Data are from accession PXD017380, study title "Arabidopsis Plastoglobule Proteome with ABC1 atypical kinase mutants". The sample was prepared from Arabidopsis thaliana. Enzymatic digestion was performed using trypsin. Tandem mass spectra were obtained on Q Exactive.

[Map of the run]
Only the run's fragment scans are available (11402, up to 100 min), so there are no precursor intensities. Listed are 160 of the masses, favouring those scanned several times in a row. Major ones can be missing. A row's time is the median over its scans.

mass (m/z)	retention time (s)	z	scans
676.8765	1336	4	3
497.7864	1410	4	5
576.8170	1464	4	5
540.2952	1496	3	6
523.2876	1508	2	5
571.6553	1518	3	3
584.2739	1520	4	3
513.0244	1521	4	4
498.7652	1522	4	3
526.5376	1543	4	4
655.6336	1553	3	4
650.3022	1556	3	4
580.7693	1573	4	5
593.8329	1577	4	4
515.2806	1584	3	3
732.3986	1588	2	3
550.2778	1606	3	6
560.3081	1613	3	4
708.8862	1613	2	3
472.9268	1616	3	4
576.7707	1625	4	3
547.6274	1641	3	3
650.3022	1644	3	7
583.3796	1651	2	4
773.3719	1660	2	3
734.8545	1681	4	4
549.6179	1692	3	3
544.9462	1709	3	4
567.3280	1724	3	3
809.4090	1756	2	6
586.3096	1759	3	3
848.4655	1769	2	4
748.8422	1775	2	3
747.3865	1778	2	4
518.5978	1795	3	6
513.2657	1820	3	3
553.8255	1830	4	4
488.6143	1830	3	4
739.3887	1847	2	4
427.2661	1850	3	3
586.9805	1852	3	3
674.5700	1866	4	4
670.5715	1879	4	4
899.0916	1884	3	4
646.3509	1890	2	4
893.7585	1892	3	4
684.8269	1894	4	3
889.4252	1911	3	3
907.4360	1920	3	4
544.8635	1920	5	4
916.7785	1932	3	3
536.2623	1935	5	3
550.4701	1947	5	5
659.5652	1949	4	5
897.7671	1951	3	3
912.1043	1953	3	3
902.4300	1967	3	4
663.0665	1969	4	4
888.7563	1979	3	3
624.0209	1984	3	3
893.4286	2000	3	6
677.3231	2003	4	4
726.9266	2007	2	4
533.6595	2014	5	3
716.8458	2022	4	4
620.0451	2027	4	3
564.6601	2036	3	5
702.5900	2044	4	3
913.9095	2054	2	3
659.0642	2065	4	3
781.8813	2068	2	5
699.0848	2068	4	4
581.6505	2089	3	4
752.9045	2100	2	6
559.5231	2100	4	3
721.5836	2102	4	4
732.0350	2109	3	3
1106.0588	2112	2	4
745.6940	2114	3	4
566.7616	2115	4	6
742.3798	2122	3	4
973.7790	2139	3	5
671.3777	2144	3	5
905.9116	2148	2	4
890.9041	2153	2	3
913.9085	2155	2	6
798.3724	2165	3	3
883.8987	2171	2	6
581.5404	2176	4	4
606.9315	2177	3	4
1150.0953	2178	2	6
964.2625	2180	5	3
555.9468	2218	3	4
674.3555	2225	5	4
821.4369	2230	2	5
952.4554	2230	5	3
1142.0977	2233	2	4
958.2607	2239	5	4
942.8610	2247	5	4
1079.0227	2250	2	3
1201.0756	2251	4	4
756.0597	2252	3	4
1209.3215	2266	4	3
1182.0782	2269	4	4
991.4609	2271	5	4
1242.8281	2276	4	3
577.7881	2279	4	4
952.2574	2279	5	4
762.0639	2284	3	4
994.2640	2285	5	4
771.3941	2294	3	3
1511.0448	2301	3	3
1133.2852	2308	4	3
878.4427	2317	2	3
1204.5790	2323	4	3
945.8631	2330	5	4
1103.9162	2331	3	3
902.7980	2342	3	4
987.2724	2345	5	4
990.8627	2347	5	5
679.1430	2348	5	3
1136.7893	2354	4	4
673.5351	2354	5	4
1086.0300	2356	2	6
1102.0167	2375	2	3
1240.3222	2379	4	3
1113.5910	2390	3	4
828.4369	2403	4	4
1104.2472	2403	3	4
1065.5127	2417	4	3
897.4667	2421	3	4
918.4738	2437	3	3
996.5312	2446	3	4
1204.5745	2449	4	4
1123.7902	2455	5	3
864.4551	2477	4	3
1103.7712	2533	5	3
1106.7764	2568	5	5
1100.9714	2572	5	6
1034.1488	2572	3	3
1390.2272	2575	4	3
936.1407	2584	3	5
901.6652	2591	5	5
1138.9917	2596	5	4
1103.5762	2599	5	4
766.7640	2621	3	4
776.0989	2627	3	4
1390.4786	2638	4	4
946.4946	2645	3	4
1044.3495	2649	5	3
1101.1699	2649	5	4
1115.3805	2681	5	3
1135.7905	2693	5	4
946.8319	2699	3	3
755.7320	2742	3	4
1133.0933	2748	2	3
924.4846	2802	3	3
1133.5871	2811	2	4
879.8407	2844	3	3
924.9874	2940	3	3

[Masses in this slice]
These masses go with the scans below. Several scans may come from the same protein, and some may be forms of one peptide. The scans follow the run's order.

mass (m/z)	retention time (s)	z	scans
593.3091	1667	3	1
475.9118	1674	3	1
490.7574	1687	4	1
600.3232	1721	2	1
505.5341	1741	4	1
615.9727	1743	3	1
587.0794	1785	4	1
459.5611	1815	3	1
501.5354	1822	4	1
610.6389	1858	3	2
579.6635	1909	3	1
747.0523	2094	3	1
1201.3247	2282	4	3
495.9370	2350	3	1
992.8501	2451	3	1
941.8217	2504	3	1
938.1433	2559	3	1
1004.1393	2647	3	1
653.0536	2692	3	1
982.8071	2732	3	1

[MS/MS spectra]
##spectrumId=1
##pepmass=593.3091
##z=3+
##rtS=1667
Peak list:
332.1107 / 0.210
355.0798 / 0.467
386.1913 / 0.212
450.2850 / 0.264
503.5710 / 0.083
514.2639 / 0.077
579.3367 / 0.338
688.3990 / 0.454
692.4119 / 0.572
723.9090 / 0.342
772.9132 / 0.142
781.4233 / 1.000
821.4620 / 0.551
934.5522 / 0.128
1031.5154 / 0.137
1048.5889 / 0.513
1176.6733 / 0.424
Sequence: SEDAAQKNLELEFKR
Certainty: confident
Ion assignments:
781.4233: y13++
692.4119: y5
821.4620: y6
1048.5889: y8
688.3990: y11++
1176.6733: y9
723.9090: y12++
579.3367: y4
450.2850: y3
332.1107: b3
772.9132: y13-NH3++
934.5522: y7

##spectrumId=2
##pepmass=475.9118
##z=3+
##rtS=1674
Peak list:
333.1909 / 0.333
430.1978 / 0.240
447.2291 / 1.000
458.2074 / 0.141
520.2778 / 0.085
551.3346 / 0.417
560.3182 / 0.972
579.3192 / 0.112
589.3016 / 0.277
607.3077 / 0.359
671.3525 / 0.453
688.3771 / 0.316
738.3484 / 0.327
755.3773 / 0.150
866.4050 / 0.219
Sequence: KIDYSMQLNASR
Certainty: confident
Ion assignments:
447.2291: y4
560.3182: y5
671.3525: y6-NH3
607.3077: b5
333.1909: y3
738.3484: b6
688.3771: y6
589.3016: b5-H2O
430.1978: y4-NH3
866.4050: b7
520.2778: b4

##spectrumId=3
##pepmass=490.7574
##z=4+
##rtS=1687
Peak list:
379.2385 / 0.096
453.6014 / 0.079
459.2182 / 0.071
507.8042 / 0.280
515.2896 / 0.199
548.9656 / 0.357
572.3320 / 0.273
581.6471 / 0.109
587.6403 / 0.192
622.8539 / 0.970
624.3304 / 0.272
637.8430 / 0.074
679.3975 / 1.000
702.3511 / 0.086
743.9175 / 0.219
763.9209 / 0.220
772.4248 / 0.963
Sequence: AEDTGELTEKEIIRAER
Certainty: confident
Ion assignments:
679.3975: y11++
622.8539: y10++
772.4248: y13++
548.9656: y14+++
507.8042: y8++
572.3320: y9++
763.9209: y13-NH3++
743.9175: y12++
515.2896: y13+++
379.2385: y6++

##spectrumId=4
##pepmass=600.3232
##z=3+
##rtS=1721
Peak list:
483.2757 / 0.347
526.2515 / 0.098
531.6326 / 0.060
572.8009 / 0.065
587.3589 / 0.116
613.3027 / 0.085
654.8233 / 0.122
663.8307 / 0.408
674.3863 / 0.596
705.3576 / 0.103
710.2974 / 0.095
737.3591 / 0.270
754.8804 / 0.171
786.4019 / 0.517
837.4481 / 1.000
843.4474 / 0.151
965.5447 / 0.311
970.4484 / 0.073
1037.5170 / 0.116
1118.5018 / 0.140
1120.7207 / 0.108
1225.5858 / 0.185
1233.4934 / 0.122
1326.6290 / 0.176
Sequence: ILVFTSTSDIHM[+15.9949]KYK
Certainty: fairly confident
Ion assignments:
663.8307: y11++
737.3591: y12++
1225.5858: y10
1326.6290: y11
843.4474: y14++
654.8233: y11-H2O++
1037.5170: y8
705.3576: y5-NH3
613.3027: y10++

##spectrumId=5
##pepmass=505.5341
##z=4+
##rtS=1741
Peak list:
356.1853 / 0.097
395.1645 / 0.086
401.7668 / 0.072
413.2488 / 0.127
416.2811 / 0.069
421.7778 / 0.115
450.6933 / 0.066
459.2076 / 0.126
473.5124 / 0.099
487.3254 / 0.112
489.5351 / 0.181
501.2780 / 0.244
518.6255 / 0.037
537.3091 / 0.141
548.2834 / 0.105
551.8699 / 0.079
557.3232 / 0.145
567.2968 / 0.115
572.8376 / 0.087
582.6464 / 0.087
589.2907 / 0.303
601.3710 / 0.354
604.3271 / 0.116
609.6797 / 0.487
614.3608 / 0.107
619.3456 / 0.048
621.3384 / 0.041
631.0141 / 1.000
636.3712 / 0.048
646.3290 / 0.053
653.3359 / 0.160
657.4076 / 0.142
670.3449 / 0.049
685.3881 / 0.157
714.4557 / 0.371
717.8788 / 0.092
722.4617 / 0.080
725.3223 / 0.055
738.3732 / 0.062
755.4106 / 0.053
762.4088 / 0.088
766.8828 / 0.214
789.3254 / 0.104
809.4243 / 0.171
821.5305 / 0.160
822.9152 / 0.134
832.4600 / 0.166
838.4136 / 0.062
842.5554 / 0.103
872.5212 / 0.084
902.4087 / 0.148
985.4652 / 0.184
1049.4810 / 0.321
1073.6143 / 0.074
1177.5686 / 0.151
Sequence: KPGM[+15.9949]TRDDLFKINAGIVK
Certainty: fairly confident
Ion assignments:
631.0141: y17+++
714.4557: y7
601.3710: y6
589.2907: b10++
501.2780: precursor-NH3++++
489.5351: precursor-CH4SO++++
653.3359: b11++
1177.5686: b10
459.2076: b8++
421.7778: y8++
487.3254: y5
842.5554: y8
473.5124: y17++++
416.2811: y4
450.6933: b8-NH3++
670.3449: b6-NH3

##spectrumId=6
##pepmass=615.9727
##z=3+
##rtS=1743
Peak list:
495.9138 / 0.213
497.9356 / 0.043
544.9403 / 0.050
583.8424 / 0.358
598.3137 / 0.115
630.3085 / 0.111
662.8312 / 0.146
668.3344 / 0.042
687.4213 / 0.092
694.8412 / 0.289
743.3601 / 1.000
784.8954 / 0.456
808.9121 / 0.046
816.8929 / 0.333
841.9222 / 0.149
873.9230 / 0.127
Sequence: VNFPEVPRGGENEVM[+15.9949]R
Certainty: fairly confident
Ion assignments:
743.3601: y13++
784.8954: y14-CH4SO++
816.8929: y14++
694.8412: y12++
841.9222: y15-CH4SO++
662.8312: y12-CH4SO++
873.9230: y15++
598.3137: y11-CH4SO++
630.3085: y11++
668.3344: b6-H2O

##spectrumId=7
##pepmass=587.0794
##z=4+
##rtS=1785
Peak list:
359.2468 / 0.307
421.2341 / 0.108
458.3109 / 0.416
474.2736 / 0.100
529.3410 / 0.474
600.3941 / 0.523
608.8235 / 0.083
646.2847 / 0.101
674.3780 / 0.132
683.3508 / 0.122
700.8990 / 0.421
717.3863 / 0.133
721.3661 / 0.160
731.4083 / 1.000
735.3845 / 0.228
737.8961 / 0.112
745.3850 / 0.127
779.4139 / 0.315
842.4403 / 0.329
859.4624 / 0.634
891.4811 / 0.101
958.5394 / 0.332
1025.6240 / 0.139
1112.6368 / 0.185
Sequence: AVVVYKTDDNKSGPGLTAAVIAR
Certainty: fairly confident
Ion assignments:
859.4624: b8-NH3
600.3941: y6
529.3410: y5
458.3109: y4
359.2468: y3
1112.6368: y12
1025.6240: y11
737.8961: b14++
608.8235: b11-NH3++

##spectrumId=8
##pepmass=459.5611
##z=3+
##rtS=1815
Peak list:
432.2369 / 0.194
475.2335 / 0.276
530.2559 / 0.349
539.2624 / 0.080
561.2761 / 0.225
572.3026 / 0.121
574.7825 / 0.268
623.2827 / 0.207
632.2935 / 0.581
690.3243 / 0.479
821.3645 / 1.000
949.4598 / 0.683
Sequence: IDAQKMEEWAR
Certainty: confident
Ion assignments:
821.3645: y6
949.4598: y7
632.2935: y10++
690.3243: y5
530.2559: y8-H2O++
475.2335: y7++
574.7825: y9++
561.2761: y4
432.2369: y3
539.2624: y8++

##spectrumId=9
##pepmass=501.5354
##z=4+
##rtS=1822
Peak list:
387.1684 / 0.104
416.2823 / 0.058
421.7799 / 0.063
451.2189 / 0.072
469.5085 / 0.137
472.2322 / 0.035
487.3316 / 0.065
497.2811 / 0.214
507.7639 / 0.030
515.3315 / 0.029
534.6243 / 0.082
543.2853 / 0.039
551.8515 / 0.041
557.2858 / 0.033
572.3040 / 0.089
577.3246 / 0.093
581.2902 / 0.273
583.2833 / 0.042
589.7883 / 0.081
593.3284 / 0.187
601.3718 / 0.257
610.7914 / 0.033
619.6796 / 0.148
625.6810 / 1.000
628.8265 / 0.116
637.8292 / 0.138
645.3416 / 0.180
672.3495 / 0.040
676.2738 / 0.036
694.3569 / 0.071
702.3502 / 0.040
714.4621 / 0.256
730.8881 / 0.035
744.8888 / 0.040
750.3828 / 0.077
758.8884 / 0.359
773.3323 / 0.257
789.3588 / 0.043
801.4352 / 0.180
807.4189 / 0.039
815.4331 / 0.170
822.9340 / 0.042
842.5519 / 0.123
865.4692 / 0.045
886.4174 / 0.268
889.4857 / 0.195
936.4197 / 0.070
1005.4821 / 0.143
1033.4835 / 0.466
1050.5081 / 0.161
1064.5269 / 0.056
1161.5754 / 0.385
Compared with scan 5, this peptide measures about 15.99 Da lighter. Recurring here: scan 5's y4, y5, y6, y7, y8 and y8++. Moved by the same mass, divided by the ion's charge: scan 5's b8++ to 451.2189, b10 to 1161.5754, b10++ to 581.2902, b11++ to 645.3416, y17+++ to 625.6810.
Sequence: KPGMTRDDLFKINAGIVK
Certainty: confident
Ion assignments:
625.6810: y17+++
1161.5754: b10
758.8884: b13++
581.2902: b10++
601.3718: y6
714.4621: y7
497.2811: precursor-NH3++++
889.4857: y16++
593.3284: y16+++
645.3416: b11++
619.6796: b17+++
842.5519: y8
750.3828: b13-NH3++
451.2189: b8++
487.3316: y5
421.7799: y8++
416.2823: y4
822.9340: b15++
551.8515: y10++
507.7639: b9++

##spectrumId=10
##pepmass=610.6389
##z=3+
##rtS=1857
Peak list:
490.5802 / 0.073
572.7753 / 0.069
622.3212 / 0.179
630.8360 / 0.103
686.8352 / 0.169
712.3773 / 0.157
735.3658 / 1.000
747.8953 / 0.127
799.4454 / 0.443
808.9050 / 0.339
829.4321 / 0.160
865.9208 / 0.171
Against scan 6, the neutral mass is about 16.00 Da lighter. Shifted by that mass, divided by the ion's charge: that scan's y11++ to 622.3212, y12++ to 686.8352, y13++ to 735.3658, y14++ to 808.9050, y15++ to 865.9208.
Sequence: VNFPEVPRGGENEVMR
Certainty: fairly confident
Ion assignments:
735.3658: y13++
808.9050: y14++
622.3212: y11++
865.9208: y15++
686.8352: y12++
490.5802: y13+++
572.7753: y10++

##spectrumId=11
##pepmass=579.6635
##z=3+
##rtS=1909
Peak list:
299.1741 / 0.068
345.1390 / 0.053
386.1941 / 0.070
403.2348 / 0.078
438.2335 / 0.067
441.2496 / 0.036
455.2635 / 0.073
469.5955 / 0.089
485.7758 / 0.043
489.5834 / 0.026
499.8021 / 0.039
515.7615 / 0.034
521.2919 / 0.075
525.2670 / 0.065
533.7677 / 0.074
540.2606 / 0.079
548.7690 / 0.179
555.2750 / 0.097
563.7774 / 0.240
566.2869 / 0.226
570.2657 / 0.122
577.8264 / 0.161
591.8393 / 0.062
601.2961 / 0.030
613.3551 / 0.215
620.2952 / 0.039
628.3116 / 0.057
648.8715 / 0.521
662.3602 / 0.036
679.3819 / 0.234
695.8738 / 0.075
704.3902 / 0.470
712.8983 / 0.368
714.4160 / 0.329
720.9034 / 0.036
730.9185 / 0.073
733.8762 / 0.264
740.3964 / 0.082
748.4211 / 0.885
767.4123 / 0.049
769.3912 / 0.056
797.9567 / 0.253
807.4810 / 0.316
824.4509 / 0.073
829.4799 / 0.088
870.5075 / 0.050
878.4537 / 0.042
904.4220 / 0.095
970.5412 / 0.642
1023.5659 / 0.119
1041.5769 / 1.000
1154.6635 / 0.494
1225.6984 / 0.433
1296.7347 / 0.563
Sequence: AAVAQAALAYKLYQQK
Certainty: confident
Ion assignments:
1041.5769: y8
748.4211: y13++
970.5412: y7
1296.7347: y11
648.8715: y11++
1154.6635: y9
704.3902: y12-NH3++
1225.6984: y10
712.8983: y12++
807.4810: y6
797.9567: y14++
679.3819: y5
613.3551: y10++
403.2348: y3
521.2919: y8++
299.1741: internal VAQ
485.7758: y7++
662.3602: y5-NH3
441.2496: b5

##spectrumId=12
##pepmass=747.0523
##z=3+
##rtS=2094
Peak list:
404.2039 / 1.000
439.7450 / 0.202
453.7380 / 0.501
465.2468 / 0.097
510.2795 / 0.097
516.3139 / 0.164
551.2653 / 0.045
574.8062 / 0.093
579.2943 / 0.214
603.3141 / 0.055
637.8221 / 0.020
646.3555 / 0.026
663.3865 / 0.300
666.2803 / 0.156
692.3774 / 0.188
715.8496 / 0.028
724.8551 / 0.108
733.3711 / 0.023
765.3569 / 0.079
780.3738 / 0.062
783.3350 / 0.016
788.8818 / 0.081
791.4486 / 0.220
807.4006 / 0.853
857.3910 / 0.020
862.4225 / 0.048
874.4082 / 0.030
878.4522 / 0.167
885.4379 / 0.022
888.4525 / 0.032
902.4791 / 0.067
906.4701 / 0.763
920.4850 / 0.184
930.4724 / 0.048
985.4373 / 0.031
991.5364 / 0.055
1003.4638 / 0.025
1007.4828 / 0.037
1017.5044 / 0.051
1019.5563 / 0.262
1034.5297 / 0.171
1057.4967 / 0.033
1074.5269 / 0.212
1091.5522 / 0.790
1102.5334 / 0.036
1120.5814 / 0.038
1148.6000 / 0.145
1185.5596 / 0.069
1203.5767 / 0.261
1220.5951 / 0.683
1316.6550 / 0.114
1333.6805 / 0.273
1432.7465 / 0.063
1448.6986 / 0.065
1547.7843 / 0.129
Sequence: no confident match

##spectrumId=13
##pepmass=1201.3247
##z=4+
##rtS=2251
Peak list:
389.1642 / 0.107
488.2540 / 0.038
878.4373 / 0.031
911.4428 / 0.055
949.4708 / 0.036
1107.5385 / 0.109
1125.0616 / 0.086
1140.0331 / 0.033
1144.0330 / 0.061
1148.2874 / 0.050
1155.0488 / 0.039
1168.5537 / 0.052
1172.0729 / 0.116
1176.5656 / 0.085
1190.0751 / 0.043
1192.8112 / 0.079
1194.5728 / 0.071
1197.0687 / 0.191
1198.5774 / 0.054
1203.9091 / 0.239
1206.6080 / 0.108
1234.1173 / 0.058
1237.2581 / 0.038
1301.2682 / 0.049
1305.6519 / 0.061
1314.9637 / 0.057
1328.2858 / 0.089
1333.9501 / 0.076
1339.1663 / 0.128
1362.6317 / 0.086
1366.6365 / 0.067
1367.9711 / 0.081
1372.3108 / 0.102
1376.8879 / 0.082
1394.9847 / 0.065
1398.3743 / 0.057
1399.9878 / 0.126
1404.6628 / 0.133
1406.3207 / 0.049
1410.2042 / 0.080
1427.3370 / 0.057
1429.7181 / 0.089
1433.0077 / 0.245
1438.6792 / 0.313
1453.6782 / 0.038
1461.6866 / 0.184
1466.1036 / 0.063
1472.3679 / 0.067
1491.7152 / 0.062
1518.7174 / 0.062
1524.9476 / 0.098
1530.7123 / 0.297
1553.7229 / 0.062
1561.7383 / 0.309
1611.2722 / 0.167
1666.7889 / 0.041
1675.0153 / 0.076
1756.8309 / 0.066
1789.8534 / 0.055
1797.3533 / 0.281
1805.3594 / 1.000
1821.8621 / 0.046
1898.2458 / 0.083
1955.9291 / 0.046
Sequence: no reliable match

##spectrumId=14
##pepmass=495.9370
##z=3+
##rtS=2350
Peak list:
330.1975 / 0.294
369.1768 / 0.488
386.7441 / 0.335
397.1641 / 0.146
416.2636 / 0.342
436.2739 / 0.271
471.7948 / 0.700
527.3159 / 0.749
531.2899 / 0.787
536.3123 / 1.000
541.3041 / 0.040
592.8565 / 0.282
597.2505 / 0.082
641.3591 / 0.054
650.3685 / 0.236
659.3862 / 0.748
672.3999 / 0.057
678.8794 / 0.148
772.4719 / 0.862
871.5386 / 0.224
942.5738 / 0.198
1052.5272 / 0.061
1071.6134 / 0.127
Sequence: EGDIEAVLKDIAGR
Certainty: confident
Ion assignments:
536.3123: y10++
772.4719: y7
531.2899: y5
659.3862: y6
471.7948: y9++
416.2636: y4
386.7441: y7++
330.1975: y6++
592.8565: y11++
436.2739: y8++
650.3685: y12++
871.5386: y8
942.5738: y9
678.8794: y13++
1071.6134: y10
597.2505: b6-H2O
1052.5272: b10-H2O
641.3591: y12-H2O++

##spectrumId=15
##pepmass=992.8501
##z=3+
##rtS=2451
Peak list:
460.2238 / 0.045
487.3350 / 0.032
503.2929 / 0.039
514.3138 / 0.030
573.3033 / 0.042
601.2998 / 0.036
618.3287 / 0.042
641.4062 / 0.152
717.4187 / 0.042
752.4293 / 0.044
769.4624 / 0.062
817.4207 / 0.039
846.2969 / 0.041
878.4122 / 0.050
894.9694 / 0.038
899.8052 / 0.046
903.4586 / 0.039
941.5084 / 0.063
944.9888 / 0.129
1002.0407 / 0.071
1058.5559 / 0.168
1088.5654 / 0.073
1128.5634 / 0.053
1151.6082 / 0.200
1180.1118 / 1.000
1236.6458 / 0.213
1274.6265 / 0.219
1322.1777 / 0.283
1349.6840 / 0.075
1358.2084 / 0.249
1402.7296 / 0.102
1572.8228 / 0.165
Sequence: VYAGNLGWNLTSQGLKDAFGDQPGVLGAK
Certainty: fairly confident
Ion assignments:
1180.1118: y23++
1322.1777: y26++
1274.6265: y13
1236.6458: y24++
1151.6082: y22++
1058.5559: y21++
1572.8228: y16
641.4062: y7
944.9888: b18++
1402.7296: y14
1088.5654: b10
941.5084: y10
769.4624: y8
752.4293: y8-NH3
618.3287: b6
601.2998: b6-NH3

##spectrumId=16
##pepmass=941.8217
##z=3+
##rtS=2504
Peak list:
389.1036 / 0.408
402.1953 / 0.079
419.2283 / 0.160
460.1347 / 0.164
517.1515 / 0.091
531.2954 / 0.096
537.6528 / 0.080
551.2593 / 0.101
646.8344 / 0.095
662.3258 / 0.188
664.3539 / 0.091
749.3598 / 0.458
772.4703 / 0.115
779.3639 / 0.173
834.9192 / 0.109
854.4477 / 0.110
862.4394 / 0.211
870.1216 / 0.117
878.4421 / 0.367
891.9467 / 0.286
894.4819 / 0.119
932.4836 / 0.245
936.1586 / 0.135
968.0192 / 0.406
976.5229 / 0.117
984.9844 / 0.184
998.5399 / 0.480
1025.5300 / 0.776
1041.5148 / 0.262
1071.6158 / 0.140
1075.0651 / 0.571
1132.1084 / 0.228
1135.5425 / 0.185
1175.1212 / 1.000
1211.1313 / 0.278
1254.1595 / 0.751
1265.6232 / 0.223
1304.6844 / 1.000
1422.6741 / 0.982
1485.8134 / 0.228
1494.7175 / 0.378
Against scan 14, this peptide measures about 1337.65 Da heavier. The peaks in common include that scan's y5, y7 and y10.
Sequence: SQTSASLVDFSSKEGDIEAVLKDIAGR
Certainty: fairly confident
Ion assignments:
1175.1212: y22++
1304.6844: y25++
1025.5300: y19++
1254.1595: y24++
1075.0651: y20++
968.0192: y18++
1071.6158: y10
894.4819: y17++
870.1216: y25+++
772.4703: y7
531.2954: y5

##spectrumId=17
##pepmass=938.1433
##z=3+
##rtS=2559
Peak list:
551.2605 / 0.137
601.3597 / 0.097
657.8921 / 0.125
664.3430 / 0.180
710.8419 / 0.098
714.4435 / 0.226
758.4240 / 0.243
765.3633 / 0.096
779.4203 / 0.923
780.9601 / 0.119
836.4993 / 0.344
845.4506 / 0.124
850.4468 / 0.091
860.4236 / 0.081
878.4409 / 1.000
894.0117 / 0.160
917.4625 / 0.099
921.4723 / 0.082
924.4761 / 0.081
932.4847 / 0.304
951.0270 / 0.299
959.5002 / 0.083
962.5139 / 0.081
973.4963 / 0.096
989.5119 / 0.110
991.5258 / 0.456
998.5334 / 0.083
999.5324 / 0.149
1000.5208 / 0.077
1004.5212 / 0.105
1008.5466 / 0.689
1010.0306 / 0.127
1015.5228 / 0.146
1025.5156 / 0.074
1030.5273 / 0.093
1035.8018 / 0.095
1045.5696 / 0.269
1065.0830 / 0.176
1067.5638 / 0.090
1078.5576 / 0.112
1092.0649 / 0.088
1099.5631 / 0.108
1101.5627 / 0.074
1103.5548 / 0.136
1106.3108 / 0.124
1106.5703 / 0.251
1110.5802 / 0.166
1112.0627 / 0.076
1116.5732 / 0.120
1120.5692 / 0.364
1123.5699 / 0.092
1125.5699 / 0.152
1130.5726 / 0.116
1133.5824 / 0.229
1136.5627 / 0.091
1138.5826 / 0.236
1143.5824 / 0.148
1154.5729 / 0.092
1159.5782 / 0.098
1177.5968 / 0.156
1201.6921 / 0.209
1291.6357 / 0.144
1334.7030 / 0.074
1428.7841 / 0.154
Sequence: unidentified

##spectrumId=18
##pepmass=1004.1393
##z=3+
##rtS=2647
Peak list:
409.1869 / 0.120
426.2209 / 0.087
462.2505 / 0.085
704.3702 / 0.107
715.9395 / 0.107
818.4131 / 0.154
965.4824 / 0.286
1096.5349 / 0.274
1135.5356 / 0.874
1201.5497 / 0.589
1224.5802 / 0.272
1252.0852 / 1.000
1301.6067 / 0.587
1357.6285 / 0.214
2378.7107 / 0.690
Sequence: GFGFVTMGSIEEAKEAMQMFNSSQIGGR at M+1
Certainty: fairly confident
Ion assignments:
1135.5356: y21++
965.4824: y9
1224.5802: y11
818.4131: y8
409.1869: b4
704.3702: y7

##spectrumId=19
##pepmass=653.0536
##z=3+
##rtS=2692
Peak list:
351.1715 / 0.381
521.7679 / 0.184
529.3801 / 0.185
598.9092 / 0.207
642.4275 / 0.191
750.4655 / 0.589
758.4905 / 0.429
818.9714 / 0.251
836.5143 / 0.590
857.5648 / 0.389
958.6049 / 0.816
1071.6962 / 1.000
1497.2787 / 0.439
Sequence: EGVTATDLVLTVTQILRK
Certainty: fairly confident
Ion assignments:
1071.6962: y9
958.6049: y8
836.5143: y15++
750.4655: y13++
758.4905: y6
857.5648: y7
642.4275: y11++
529.3801: y4

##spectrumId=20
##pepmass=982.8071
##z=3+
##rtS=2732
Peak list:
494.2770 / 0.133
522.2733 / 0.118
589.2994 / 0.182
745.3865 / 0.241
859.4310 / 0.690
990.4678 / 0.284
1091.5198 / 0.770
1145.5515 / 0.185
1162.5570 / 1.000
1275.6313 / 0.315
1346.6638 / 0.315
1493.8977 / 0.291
Sequence: GFGFISFESAENVQSALATMNGVEVEGR
Certainty: fairly confident
Ion assignments:
1162.5570: y11
1091.5198: y10
859.4310: y8
1275.6313: y12
990.4678: y9
745.3865: y7
589.2994: y5
494.2770: a5
522.2733: b5

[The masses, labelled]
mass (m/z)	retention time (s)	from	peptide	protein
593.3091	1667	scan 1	SEDAAQKNLELEFKR	ACO2
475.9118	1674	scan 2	KIDYSMQLNASR	VHA-E1 (or a close relative)
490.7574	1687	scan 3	AEDTGELTEKEIIRAER	MET1
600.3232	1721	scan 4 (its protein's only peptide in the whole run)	ILVFTSTSDIHM[+15.9949]KYK	MAM1 (rests on one peptide)
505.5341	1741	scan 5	KPGM[+15.9949]TRDDLFKINAGIVK	PMDH2
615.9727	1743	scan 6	VNFPEVPRGGENEVM[+15.9949]R	CP33
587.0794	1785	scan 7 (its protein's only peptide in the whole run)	AVVVYKTDDNKSGPGLTAAVIAR	CCS (rests on one peptide)
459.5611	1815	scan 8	IDAQKMEEWAR	THF1
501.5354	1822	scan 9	KPGMTRDDLFKINAGIVK	PMDH2
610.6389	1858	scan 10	VNFPEVPRGGENEVMR	CP33
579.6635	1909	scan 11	AAVAQAALAYKLYQQK	Transaldolase (A0A654G0W2)
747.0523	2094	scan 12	unknown	-
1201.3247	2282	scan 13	unknown	-
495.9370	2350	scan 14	EGDIEAVLKDIAGR	THF1
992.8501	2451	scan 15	VYAGNLGWNLTSQGLKDAFGDQPGVLGAK	CP33
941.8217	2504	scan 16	SQTSASLVDFSSKEGDIEAVLKDIAGR	THF1
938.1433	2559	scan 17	unknown	-
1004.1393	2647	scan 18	GFGFVTMGSIEEAKEAMQMFNSSQIGGR at M+1	CP33
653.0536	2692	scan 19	EGVTATDLVLTVTQILRK	ACO2
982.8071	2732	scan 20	GFGFISFESAENVQSALATMNGVEVEGR	CP33

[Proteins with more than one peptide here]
- Scans 1 and 19: 2 peptides of Aconitate hydratase 2, mitochondrial (ACO2, Q94A28). These scans cover residues 236-250 and 354-371 of its 995 residues.
- Scans 6, 10, 15, 18 and 20: 4 peptides of RNA-binding protein CP33, chloroplastic (CP33, Q39061). These scans cover residues 158-185, 189-204, 221-249 and 261-288 of its 329 residues.
- Scans 8, 14 and 16: 3 peptides of Protein THYLAKOID FORMATION 1, chloroplastic (THF1, Q9SKT0). These scans cover residues 153-190 of its 300 residues.